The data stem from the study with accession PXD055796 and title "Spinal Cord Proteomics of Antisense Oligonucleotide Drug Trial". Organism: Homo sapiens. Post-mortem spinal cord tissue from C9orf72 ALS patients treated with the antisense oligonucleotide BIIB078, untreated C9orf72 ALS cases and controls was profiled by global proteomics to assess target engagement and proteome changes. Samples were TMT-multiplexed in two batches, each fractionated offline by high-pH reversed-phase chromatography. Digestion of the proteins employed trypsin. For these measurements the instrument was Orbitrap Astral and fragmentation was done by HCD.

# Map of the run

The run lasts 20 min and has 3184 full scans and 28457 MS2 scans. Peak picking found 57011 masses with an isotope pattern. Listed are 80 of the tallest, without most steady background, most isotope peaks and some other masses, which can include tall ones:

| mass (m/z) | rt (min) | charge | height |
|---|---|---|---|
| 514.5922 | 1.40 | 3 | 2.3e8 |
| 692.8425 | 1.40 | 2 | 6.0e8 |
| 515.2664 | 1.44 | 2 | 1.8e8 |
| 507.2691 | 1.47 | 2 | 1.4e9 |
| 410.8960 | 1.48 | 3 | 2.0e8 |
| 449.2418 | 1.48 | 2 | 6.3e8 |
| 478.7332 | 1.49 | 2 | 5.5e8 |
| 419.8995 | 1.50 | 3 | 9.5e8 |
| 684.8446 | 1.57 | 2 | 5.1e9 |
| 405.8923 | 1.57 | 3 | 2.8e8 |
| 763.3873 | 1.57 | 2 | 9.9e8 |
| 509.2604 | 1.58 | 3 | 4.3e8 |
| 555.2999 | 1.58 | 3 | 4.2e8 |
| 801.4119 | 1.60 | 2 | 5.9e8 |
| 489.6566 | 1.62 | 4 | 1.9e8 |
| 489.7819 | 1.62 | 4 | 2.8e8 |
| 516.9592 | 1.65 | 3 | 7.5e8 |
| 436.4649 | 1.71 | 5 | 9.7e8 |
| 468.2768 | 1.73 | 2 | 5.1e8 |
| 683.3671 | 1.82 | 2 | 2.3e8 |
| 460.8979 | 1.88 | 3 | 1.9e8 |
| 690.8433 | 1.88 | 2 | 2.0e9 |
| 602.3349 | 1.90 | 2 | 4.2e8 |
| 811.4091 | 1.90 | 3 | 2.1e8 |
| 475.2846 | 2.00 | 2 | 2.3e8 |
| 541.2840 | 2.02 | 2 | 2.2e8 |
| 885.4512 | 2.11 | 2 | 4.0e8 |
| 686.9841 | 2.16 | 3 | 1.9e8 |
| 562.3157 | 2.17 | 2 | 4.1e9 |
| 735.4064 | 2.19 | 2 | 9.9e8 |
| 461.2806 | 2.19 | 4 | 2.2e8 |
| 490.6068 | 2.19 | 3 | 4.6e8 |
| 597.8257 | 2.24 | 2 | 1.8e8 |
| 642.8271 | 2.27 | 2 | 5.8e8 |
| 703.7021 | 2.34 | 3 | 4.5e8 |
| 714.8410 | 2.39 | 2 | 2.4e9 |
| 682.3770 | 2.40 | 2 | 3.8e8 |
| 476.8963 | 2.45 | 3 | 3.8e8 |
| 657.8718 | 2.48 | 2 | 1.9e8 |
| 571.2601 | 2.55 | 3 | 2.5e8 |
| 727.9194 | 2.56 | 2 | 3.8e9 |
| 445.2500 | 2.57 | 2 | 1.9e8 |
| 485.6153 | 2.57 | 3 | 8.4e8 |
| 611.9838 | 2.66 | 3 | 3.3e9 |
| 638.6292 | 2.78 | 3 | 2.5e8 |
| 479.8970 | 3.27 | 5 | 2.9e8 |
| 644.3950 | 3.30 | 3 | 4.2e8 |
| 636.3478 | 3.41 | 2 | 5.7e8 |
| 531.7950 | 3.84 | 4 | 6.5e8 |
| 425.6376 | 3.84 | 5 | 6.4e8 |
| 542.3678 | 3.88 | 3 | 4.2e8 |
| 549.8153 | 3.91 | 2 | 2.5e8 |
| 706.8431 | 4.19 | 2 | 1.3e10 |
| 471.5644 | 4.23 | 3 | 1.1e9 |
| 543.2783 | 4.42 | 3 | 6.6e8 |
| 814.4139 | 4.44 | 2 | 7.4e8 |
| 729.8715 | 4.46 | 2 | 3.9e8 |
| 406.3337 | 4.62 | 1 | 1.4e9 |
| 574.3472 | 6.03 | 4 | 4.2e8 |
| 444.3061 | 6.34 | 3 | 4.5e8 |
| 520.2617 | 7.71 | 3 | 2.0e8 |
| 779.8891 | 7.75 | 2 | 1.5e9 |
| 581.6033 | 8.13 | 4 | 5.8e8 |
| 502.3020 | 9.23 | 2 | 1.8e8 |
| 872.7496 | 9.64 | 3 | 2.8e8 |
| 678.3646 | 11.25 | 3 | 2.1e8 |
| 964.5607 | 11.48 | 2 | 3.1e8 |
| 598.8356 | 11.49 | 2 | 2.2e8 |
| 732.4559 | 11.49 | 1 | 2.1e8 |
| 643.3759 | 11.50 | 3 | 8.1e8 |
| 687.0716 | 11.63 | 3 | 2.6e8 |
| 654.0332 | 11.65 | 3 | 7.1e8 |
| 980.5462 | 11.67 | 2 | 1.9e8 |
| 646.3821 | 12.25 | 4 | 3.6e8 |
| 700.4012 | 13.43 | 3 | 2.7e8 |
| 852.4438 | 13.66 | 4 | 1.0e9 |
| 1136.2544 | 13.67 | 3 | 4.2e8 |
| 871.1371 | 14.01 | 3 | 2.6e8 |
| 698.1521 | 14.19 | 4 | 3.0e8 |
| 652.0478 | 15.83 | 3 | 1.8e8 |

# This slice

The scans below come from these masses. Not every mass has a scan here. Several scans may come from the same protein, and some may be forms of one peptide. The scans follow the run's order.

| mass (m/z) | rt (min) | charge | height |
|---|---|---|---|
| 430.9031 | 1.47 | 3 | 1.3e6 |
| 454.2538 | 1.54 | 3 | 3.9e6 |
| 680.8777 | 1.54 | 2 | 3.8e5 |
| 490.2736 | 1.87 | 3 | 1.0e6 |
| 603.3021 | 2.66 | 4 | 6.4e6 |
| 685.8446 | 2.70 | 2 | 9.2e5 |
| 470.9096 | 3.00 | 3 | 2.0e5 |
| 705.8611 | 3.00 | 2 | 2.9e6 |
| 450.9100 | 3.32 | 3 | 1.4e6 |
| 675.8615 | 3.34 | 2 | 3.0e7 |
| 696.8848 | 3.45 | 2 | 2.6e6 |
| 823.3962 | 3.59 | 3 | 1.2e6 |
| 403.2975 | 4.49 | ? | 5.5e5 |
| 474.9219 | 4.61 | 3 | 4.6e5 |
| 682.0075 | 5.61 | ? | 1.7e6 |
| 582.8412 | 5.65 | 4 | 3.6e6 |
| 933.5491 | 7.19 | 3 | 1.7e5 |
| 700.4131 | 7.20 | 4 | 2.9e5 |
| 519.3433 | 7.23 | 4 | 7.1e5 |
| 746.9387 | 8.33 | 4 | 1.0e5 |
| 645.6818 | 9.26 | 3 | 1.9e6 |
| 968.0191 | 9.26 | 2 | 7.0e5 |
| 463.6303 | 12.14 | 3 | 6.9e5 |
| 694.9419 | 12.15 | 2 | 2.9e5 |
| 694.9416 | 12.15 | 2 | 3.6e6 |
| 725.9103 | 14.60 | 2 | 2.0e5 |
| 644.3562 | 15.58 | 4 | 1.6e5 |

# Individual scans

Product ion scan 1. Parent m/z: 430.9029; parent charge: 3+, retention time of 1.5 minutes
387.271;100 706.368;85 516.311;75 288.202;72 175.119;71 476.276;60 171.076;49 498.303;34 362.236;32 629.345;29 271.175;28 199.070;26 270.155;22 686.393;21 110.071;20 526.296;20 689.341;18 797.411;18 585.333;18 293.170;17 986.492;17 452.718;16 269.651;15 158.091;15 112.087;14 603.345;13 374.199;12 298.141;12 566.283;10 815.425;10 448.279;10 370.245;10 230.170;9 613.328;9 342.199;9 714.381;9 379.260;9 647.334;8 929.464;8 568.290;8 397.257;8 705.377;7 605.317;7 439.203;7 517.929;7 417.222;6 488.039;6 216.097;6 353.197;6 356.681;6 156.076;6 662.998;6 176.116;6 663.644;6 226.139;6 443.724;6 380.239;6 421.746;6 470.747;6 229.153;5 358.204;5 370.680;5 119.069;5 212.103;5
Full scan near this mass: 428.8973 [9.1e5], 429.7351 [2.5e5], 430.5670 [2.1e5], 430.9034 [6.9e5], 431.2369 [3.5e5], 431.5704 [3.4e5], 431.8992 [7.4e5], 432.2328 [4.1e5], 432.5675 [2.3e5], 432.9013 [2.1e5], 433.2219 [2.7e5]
Ion assignments: -
Peptide candidates: no reliable match

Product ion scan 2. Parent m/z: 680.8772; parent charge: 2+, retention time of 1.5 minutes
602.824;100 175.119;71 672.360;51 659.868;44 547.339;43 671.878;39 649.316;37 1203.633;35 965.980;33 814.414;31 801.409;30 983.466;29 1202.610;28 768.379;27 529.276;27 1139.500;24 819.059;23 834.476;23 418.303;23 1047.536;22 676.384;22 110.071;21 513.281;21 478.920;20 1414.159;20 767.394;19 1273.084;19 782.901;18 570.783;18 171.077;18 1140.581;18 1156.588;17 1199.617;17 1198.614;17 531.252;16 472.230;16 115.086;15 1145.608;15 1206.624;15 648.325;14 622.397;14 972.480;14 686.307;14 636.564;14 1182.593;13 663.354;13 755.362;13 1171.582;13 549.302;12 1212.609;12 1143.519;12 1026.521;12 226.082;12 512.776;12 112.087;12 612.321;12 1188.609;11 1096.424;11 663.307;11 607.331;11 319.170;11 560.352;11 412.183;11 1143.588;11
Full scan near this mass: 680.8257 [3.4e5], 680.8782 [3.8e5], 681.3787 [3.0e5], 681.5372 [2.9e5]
Ion assignments: 175.119 y1; 814.414 y6; 472.230 y7^2+; 418.303 b1; 547.339 b2; 676.384 b3; 671.878 parent-H2O^2+; 672.360 parent-NH3^2+; 112.087 immonium R-NH3
Peptide candidates: {"[TMTpro]-LEEQRPER": "85%", "something unlisted": "15%"}
Source protein: Translationally-controlled tumor protein (TPT1, P13693) (or a close relative)

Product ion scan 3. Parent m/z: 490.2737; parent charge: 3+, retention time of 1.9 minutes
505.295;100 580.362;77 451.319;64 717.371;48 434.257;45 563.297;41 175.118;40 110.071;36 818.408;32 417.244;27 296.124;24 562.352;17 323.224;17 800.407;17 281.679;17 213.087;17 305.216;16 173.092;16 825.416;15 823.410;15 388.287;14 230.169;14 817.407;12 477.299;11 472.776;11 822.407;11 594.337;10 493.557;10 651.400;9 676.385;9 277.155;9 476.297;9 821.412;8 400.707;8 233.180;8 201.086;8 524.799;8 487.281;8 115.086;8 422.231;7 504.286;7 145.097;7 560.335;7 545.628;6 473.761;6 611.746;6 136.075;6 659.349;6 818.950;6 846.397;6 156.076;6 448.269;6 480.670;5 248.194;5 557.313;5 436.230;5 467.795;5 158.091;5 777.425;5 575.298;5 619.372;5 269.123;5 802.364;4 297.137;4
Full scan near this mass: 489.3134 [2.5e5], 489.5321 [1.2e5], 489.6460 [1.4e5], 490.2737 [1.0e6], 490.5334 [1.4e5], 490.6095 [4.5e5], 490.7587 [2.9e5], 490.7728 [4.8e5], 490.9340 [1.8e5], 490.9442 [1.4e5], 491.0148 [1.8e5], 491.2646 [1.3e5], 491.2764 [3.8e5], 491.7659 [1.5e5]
Ion assignments: 451.319 y1; 580.362 y2; 651.400 y3; 434.257 b1; 505.295 b2; 717.371 b4; 562.352 y2-H2O; 281.679 y2-H2O^2+; 473.761 y6-H2O^2+; 487.281 b2-H2O; 800.407 b5-H2O; 477.299 a2; 145.097 int. TA-CO; 173.092 int. TA; 201.086 int. AE; 213.087 int. PD; 305.216 tag ion
Peptide candidates: {"[TMTpro]-EAPDTAEK[TMTpro]": "99%"}
Source protein: Coiled-coil domain-containing protein 124 (CCDC124, Q96CT7)

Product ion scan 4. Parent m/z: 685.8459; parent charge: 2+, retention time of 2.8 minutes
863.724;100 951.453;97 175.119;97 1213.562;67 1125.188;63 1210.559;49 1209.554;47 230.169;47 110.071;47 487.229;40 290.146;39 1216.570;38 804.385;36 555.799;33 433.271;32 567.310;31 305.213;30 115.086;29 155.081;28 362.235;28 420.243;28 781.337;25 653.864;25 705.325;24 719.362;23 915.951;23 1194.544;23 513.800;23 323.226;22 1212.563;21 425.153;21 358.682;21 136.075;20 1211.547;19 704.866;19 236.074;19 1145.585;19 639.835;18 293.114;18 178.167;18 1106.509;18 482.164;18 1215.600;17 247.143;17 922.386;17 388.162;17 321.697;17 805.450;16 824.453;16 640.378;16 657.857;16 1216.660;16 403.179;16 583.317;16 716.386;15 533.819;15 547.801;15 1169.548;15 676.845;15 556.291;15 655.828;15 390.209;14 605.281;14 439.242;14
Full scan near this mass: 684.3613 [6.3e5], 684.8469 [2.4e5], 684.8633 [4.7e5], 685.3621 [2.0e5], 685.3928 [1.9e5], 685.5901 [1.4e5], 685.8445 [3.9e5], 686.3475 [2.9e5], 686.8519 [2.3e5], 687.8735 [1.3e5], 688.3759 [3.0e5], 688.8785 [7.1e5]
Ion assignments: 175.119 y1; 290.146 y2; 804.385 y8; 951.453 y9; 420.243 b1; 567.310 b2; 824.453 b5; 676.845 parent-H2O^2+; 305.213 tag ion
Peptide candidates: {"[TMTpro]-DFVASGAEDR": "99%"}
Source protein: F-box/WD repeat-containing protein 5 (FBXW5, Q969U6)

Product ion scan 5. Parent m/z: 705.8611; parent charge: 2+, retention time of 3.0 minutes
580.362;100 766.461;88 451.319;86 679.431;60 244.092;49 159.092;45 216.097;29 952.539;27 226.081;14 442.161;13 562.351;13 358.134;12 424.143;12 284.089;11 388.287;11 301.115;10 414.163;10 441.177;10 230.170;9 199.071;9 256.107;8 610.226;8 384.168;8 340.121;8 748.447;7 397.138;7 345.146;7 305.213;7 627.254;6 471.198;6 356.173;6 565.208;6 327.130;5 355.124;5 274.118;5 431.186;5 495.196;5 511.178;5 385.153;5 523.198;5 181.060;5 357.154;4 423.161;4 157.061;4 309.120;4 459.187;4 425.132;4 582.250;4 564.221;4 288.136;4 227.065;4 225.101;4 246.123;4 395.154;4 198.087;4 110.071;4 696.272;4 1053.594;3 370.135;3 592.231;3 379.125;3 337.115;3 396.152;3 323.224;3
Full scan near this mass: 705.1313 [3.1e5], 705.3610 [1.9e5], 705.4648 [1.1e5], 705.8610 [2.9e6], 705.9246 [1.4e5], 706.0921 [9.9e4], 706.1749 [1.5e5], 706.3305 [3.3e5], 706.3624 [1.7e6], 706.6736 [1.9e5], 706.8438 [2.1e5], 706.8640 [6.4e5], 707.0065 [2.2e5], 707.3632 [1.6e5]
Ion assignments: 451.319 y1; 580.362 y2; 679.431 y3; 766.461 y4; 952.539 y5; 1053.594 y6; 244.092 b2; 301.115 b3; 358.134 b4; 459.187 b5; 562.351 y2-H2O; 748.447 y4-H2O; 226.081 b2-H2O; 227.065 b2-NH3; 284.089 b3-NH3; 340.121 b4-H2O; 441.177 b5-H2O; 442.161 b5-NH3; 627.254 b6-H2O; 216.097 a2; 431.186 a5; 246.123 int. WS-CO; 256.107 int. WS-H2O; 274.118 int. WS; 288.136 int. TW; 159.092 immonium W; 305.213 tag ion
Peptide candidates: {"NEGGTWSVEK[TMTpro]": "99%"}
Source protein: Methanethiol oxidase (SELENBP1, Q13228)

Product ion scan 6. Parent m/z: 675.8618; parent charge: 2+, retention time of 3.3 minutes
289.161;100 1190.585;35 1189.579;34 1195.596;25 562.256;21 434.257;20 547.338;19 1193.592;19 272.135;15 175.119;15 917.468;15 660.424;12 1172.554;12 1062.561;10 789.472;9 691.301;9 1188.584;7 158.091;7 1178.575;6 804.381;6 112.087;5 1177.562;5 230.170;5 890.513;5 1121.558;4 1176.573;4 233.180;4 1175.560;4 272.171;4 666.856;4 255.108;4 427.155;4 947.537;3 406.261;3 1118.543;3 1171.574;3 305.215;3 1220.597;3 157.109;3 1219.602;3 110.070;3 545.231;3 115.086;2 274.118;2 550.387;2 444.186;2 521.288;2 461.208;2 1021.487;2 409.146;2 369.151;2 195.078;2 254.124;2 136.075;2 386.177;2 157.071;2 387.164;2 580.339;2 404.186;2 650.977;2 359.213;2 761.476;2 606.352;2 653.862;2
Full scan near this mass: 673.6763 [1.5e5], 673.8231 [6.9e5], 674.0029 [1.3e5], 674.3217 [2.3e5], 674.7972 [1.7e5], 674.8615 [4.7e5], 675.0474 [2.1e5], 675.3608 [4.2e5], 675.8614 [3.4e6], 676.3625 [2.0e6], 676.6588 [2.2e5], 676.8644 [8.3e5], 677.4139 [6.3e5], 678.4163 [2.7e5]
Ion assignments: 175.119 y1; 289.161 y2; 404.186 y3; 461.208 y4; 562.256 y5; 691.301 y6; 804.381 y7; 917.468 y8; 434.257 b1; 547.338 b2; 660.424 b3; 789.472 b4; 890.513 b5; 947.537 b6; 1062.561 b7; 157.109 y1-H2O; 158.091 y1-NH3; 272.135 y2-NH3; 386.177 y3-H2O; 387.164 y3-NH3; 444.186 y4-NH3; 545.231 y5-NH3; 406.261 a1; 761.476 a4; 666.856 parent-H2O^2+; 112.087 immonium R-NH3; 305.215 tag ion
Peptide candidates: {"[TMTpro]-ELLETGDNR": "99%"}
Source protein: Proenkephalin-A (PENK, P01210)

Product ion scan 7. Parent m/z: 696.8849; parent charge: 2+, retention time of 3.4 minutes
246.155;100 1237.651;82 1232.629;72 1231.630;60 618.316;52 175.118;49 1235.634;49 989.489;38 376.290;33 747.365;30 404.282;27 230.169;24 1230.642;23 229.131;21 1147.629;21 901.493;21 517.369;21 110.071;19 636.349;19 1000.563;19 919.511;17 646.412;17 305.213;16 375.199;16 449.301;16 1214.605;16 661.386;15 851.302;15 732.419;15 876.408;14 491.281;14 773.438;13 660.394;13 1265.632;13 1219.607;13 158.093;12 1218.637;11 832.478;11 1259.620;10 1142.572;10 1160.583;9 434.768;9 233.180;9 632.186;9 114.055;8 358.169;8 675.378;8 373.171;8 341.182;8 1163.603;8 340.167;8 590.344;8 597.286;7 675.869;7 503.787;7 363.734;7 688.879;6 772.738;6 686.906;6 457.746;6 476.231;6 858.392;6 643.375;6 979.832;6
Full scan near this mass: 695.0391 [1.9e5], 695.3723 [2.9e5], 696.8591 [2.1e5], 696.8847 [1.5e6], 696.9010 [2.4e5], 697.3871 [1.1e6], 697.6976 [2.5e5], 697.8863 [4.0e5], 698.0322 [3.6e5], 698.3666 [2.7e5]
Ion assignments: 175.118 y1; 246.155 y2; 375.199 y3; 618.316 y6; 747.365 y7; 876.408 y8; 989.489 y9; 404.282 b1; 517.369 b2; 646.412 b3; 832.478 b5; 919.511 b6; 1147.629 b8; 1218.637 b9; 158.093 y1-NH3; 229.131 y2-NH3; 358.169 y3-NH3; 858.392 y8-H2O; 901.493 b6-H2O; 1000.563 b7-H2O; 376.290 a1; 373.171 int. EGSV; 305.213 tag ion
Peptide candidates: {"[TMTpro]-VLEEGSVEAR": "99%"}
Source protein: Coiled-coil domain-containing protein 124 (CCDC124, Q96CT7)

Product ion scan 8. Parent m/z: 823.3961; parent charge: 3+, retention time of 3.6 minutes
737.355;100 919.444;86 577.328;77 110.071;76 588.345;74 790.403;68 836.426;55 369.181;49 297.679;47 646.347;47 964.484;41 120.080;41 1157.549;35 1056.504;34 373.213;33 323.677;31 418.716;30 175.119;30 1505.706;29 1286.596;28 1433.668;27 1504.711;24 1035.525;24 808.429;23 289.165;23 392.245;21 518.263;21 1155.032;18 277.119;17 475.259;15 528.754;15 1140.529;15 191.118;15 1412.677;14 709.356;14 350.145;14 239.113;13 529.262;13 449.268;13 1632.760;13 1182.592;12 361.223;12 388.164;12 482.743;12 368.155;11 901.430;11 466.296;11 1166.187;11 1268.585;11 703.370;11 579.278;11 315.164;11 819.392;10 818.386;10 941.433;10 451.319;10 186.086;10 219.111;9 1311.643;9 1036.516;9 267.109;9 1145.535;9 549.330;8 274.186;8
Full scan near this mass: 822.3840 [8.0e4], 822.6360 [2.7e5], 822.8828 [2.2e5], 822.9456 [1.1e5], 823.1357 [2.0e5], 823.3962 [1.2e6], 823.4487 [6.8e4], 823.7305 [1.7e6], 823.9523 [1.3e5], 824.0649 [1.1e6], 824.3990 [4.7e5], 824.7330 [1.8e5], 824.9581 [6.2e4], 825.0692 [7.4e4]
Ion assignments: 175.119 y1; 274.186 y2; 361.223 y3; 475.259 y4; 588.345 y5; 703.370 y6; 790.403 y7; 919.444 y8; 1056.504 y9; 528.754 y9^2+; 1157.549 y10; 579.278 y10^2+; 1286.596 y11; 1433.668 y12; 1504.711 y13; 1632.760 y14; 392.245 b1; 449.268 b2; 577.328 b3; 737.355 b4; 836.426 b5; 964.484 b6; 1035.525 b7; 1182.592 b8; 1311.643 b9; 1412.677 b10; 901.430 y8-H2O; 1140.529 y10-NH3; 1268.585 y11-H2O; 819.392 b5-NH3; 549.330 a3; 709.356 a4; 808.429 a5; 186.086 int. GQ; 191.118 int. AF-CO; 219.111 int. AF; 239.113 int. TH; 267.109 int. HE; 277.119 int. FE; 315.164 int. INS; 350.145 int. ETH-H2O; 368.155 int. ETH; 388.164 int. QC[Carbamidomethyl]V; 110.071 immonium H; 120.080 immonium F; 1505.706 y13 isotope
Peptide candidates: {"[TMTpro]-SGQC[Carbamidomethyl]VQAFETHESDINSVR": "99%"}
Source protein: Guanine nucleotide-binding protein subunit beta-5 (GNB5, O14775)

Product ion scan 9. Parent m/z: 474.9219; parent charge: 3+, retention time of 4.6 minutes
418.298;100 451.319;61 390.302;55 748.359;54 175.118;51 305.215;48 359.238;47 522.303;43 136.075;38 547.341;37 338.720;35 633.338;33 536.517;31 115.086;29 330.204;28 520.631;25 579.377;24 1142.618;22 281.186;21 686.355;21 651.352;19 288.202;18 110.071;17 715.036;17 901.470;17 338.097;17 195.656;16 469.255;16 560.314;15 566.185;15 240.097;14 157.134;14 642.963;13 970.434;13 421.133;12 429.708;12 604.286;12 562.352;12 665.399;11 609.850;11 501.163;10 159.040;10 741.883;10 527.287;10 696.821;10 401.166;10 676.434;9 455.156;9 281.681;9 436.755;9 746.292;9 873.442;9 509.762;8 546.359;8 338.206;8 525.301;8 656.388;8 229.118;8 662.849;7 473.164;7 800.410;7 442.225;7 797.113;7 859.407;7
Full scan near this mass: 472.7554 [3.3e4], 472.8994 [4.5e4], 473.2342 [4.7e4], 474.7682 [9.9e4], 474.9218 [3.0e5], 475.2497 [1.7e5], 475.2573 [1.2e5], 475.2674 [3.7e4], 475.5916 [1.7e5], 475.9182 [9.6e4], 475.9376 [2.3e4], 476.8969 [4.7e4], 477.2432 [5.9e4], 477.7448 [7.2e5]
Ion assignments: 175.118 y1; 288.202 y2; 359.238 y3; 522.303 y4; 651.352 y5; 748.359 y6; 418.298 b1; 547.341 b2; 901.470 b5; 633.338 y5-H2O; 859.407 y7-NH3; 429.708 y7-H2O^2+; 390.302 a1; 469.255 parent-NH3^3+; 136.075 immonium Y; 305.215 tag ion
Peptide candidates: {"[TMTpro]-LEQD[Dehydrated]EYALR": "75%", "[TMTpro]-LEQDE[Dehydrated]YALR": "15%"}
Same sequence; the site is what is uncertain.
Source protein: Trifunctional enzyme subunit beta, mitochondrial (HADHB, P55084)

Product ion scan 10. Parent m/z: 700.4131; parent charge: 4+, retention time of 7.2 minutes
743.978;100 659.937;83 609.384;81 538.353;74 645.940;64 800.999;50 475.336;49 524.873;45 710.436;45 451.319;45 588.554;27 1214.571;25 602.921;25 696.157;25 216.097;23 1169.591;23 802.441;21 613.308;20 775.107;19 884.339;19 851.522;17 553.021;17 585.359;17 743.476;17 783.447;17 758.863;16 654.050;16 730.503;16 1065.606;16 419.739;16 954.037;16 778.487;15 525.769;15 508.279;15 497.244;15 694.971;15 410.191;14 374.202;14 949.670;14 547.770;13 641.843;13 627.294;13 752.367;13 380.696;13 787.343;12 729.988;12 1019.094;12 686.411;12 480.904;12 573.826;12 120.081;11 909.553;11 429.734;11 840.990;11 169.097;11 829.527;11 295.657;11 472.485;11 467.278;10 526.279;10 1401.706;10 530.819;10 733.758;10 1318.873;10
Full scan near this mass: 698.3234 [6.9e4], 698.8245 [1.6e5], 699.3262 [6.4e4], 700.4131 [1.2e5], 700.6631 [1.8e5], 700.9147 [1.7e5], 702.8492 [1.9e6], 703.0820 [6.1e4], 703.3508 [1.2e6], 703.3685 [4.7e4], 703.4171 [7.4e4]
Ion assignments: 451.319 y1; 538.353 y2; 609.384 y3; 710.436 y4; 949.670 b3; 475.336 b3^2+; 524.873 b4^2+; 602.921 b6^2+; 1318.873 b7; 659.937 b7^2+; 743.978 b9^2+; 800.999 b10^2+; 851.522 b11^2+; 696.157 parent-NH3^4+; 169.097 int. PA; 216.097 int. NT
Peptide candidates: {"[TMTpro]-K[TMTpro]VIVVGNPANTNC[Carbamidomethyl]LTASK[TMTpro]": "99%"}
Source protein: Malate dehydrogenase, cytoplasmic (MDH1, P40925)

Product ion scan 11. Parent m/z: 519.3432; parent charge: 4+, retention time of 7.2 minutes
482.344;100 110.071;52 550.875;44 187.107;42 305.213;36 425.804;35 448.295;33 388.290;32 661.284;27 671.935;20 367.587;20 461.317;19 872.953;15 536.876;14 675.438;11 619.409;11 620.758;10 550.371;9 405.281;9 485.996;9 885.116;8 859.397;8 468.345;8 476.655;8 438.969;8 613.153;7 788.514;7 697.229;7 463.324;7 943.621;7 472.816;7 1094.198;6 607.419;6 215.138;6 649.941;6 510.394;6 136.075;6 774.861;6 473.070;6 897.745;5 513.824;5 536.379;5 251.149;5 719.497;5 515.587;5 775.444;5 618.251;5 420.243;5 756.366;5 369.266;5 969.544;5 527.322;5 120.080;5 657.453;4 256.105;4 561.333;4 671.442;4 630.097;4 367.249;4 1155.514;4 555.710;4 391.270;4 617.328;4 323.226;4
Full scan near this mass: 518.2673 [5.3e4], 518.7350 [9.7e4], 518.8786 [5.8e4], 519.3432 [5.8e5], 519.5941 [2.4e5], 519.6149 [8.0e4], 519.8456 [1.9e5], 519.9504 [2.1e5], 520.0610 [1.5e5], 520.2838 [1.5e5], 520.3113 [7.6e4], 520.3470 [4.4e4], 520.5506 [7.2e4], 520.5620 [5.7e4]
Ion assignments: 187.107 y2; 619.409 y3; 369.266 b1^2+; 425.804 b2^2+; 482.344 b3^2+; 550.875 b4^2+; 367.587 b4^3+; 607.419 b5^2+; 405.281 b5^3+; 671.935 b6^2+; 448.295 b6^3+; 485.996 b7^3+; 630.097 b8^3+; 251.149 int. IH; 675.438 int. EIK[TMTpro]; 110.071 immonium H; 305.213 tag ion
Peptide candidates: {"[TMTpro]-K[TMTpro]LIHLEIK[TMTpro]PA": "99%"}
Source protein: Dual specificity mitogen-activated protein kinase kinase 1 (MAP2K1, Q02750) (or a close relative)

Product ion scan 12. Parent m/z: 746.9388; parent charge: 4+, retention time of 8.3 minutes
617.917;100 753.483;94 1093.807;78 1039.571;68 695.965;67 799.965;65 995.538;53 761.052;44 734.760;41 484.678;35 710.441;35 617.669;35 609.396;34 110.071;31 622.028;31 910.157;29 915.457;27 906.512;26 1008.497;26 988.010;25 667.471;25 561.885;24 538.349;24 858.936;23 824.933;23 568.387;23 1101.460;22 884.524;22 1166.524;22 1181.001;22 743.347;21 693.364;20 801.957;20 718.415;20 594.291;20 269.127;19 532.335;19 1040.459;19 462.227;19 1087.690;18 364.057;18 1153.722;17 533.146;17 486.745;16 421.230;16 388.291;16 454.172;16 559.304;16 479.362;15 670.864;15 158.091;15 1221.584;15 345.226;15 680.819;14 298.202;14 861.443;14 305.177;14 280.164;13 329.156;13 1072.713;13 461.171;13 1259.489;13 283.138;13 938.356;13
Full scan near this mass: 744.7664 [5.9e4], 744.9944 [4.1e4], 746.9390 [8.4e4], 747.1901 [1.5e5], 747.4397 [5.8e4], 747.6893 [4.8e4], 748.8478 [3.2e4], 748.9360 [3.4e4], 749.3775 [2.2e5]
Against scan 10, the neutral mass is about 186.10 Da heavier. Shared peaks include that scan's y2, y3 and y4. Moved by the same mass, divided by the ion's charge: that scan's b3^2+ to 568.387 (b5^2+ here), b4^2+ to 617.917 (b6^2+ here), b6^2+ to 695.965 (b8^2+ here).
Ion assignments: 538.349 y2; 609.396 y3; 710.441 y4; 568.387 b5^2+; 617.917 b6^2+; 695.965 b8^2+
Peptide candidates: {"[TMTpro]-SVK[TMTpro]VIVVGNPANTNC[Carbamidomethyl]LTASK[TMTpro]": "90%"}
Source protein: Malate dehydrogenase, cytoplasmic (MDH1, P40925)

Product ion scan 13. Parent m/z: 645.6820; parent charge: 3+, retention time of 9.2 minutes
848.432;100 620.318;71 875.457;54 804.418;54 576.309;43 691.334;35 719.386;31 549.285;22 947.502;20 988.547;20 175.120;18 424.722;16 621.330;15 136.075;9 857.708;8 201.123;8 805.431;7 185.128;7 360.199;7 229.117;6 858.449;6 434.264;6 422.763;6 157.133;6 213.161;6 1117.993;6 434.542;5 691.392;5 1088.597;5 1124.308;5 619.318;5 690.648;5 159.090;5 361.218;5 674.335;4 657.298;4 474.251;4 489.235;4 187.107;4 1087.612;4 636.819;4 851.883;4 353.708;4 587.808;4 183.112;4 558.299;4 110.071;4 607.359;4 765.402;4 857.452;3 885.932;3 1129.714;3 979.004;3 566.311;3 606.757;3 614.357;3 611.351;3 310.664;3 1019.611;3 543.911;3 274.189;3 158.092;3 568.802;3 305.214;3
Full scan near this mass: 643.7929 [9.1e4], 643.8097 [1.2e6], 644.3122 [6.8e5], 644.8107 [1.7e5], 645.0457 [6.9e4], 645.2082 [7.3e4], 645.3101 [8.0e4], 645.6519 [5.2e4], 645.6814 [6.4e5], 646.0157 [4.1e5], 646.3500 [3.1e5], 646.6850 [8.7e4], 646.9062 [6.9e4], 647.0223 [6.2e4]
Ion assignments: 175.120 y1; 274.189 y2; 361.218 y3; 576.309 y5; 691.334 y6; 804.418 y7; 875.457 y8; 988.547 y9; 1087.612 y10; 434.264 b1; 549.285 b2; 620.318 b3; 719.386 b4; 848.432 b5; 947.502 b6; 158.092 y1-NH3; 558.299 y5-H2O; 857.452 y8-H2O; 691.392 a4; 157.133 int. LA-CO; 185.128 int. LA; 187.107 int. SV; 201.123 int. VE-CO; 213.161 int. VL; 229.117 int. VE; 305.214 tag ion
Peptide candidates: {"[TMTpro]-EDAVEVLAIDNTSVR": "99%"}
Source protein: Methylmalonyl-CoA mutase, mitochondrial (MMUT, P22033)

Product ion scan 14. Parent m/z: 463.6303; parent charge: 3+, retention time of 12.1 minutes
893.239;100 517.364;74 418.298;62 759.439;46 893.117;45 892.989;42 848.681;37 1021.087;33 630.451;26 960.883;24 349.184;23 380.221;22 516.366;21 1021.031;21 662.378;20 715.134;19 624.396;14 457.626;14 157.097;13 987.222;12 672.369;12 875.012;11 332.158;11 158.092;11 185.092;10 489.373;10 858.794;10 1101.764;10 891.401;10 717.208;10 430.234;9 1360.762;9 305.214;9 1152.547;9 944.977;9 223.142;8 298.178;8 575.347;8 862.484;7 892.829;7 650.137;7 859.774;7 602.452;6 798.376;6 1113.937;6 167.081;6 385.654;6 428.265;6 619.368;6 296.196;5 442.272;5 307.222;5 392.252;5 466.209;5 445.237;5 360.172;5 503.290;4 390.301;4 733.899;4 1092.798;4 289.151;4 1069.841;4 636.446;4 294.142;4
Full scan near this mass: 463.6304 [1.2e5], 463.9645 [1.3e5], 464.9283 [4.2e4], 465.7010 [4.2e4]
Ion assignments: 349.184 y3; 575.347 y5; 662.378 y6; 759.439 y7; 380.221 y7^2+; 418.298 b1; 517.364 b2; 630.451 b3; 158.092 y1-NH3; 332.158 y3-NH3; 445.237 y4-NH3; 390.301 a1; 489.373 a2; 602.452 a3; 457.626 parent-H2O^3+; 298.178 int. LPS; 305.214 tag ion
Peptide candidates: {"[TMTpro]-LVLPSLISSR": "99%"}
Source protein: Methanethiol oxidase (SELENBP1, Q13228)

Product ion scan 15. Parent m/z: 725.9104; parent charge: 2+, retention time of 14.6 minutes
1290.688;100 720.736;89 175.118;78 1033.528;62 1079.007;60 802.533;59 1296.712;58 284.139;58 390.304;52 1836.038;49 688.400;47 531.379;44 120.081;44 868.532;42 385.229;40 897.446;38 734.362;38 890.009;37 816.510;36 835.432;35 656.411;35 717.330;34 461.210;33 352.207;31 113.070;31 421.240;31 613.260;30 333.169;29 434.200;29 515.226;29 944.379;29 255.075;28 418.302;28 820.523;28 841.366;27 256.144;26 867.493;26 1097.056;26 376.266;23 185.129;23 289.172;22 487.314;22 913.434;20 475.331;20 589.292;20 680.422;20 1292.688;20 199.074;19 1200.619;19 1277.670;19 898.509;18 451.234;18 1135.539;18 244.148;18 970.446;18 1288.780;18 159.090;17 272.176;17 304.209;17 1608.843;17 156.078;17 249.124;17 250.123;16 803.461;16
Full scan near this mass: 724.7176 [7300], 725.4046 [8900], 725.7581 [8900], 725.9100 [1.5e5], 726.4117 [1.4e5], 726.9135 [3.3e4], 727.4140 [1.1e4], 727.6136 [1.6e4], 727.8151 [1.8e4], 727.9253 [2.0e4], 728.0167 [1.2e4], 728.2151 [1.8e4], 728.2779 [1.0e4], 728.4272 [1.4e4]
Ion assignments: 175.118 y1; 451.234 y3; 734.362 y5; 1033.528 y7; 418.302 b1; 531.379 b2; 434.200 y3-NH3; 717.330 y5-NH3; 390.304 a1; 120.081 immonium F; 159.090 immonium W
Peptide candidates: {"[TMTpro]-LIWPWFER": "90%", "[TMTpro]-LLWPWFER": "5%"}
The I/L forms fit the peaks equally well.
Source protein: Glutathione S-transferase omega-1 (GSTO1, P78417) (or a close relative)

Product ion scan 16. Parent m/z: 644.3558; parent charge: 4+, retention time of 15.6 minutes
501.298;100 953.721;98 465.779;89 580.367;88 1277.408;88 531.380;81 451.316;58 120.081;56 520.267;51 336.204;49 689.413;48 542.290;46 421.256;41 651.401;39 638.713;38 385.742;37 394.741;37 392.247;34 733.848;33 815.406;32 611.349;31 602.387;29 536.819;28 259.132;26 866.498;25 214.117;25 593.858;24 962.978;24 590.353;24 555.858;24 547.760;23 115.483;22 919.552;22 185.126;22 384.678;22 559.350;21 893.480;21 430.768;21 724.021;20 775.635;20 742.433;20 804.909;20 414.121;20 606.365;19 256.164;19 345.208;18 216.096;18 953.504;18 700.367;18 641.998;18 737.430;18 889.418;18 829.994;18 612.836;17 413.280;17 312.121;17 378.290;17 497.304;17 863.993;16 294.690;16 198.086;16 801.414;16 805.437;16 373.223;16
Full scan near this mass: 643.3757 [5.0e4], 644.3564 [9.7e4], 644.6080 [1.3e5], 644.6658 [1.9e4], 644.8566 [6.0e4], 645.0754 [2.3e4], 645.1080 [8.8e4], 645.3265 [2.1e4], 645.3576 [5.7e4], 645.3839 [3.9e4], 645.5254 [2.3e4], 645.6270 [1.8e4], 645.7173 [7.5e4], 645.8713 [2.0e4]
Ion assignments: 451.316 y1; 580.367 y2; 651.401 y3; 392.247 b1; 602.387 b3; 689.413 b4
Peptide candidates: {"[TMTpro]-SPISVAAAAIYMASQASAEK[TMTpro]": "90%"}
Source protein: Transcription initiation factor IIB (GTF2B, Q00403)

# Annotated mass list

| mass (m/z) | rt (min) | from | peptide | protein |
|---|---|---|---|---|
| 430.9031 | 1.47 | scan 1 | not assigned | - |
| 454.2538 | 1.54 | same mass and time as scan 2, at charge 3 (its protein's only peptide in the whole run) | [TMTpro]-LEEQRPER | TPT1 (or a close relative) (rests on one peptide) |
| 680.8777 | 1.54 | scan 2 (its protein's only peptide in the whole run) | [TMTpro]-LEEQRPER | TPT1 (or a close relative) (rests on one peptide) |
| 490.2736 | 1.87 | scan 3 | [TMTpro]-EAPDTAEK[TMTpro] | CCDC124 |
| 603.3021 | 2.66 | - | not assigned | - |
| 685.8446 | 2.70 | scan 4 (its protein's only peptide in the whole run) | [TMTpro]-DFVASGAEDR | FBXW5 (rests on one peptide) |
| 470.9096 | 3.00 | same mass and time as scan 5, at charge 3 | NEGGTWSVEK[TMTpro] | SELENBP1 |
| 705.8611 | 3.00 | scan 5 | NEGGTWSVEK[TMTpro] | SELENBP1 |
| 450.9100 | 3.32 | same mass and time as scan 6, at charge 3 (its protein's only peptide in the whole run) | [TMTpro]-ELLETGDNR | PENK (rests on one peptide) |
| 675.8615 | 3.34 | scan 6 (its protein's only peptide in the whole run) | [TMTpro]-ELLETGDNR | PENK (rests on one peptide) |
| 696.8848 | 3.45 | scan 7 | [TMTpro]-VLEEGSVEAR | CCDC124 |
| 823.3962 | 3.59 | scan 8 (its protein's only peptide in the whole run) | [TMTpro]-SGQC[Carbamidomethyl]VQAFETHESDINSVR | GNB5 (rests on one peptide) |
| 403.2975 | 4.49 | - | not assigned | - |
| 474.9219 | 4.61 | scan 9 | [TMTpro]-LEQD[Dehydrated]EYALR (site uncertain) | HADHB |
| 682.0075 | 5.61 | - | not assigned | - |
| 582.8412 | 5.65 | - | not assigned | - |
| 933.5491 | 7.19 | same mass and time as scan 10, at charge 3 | [TMTpro]-K[TMTpro]VIVVGNPANTNC[Carbamidomethyl]LTASK[TMTpro] | MDH1 |
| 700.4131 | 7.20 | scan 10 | [TMTpro]-K[TMTpro]VIVVGNPANTNC[Carbamidomethyl]LTASK[TMTpro] | MDH1 |
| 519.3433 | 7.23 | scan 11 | [TMTpro]-K[TMTpro]LIHLEIK[TMTpro]PA | MAP2K1 (or a close relative) |
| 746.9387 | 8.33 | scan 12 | [TMTpro]-SVK[TMTpro]VIVVGNPANTNC[Carbamidomethyl]LTASK[TMTpro] | MDH1 |
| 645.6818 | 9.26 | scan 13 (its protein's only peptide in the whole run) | [TMTpro]-EDAVEVLAIDNTSVR | MMUT (rests on one peptide) |
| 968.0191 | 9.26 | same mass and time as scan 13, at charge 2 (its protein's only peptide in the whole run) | [TMTpro]-EDAVEVLAIDNTSVR | MMUT (rests on one peptide) |
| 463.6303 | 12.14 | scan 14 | [TMTpro]-LVLPSLISSR | SELENBP1 |
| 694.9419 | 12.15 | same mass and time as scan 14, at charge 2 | [TMTpro]-LVLPSLISSR | SELENBP1 |
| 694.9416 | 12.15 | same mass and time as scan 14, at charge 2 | [TMTpro]-LVLPSLISSR | SELENBP1 |
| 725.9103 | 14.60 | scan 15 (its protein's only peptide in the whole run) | [TMTpro]-LIWPWFER | GSTO1 (or a close relative) (rests on one peptide) |
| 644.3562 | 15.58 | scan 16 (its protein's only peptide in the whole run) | [TMTpro]-SPISVAAAAIYMASQASAEK[TMTpro] | GTF2B (rests on one peptide) |

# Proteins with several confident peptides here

- Scans 3 and 7: 2 peptides of Coiled-coil domain-containing protein 124 (CCDC124, Q96CT7). These scans cover residues 112-119 and 136-145 of its 223 residues.
- Scans 5 and 14: 2 peptides of Methanethiol oxidase (SELENBP1, Q13228). These scans cover residues 94-103 and 280-289 of its 472 residues.
- Scans 10 and 12: 2 peptides of Malate dehydrogenase, cytoplasmic (MDH1, P40925). These scans cover residues 123-142 of its 334 residues.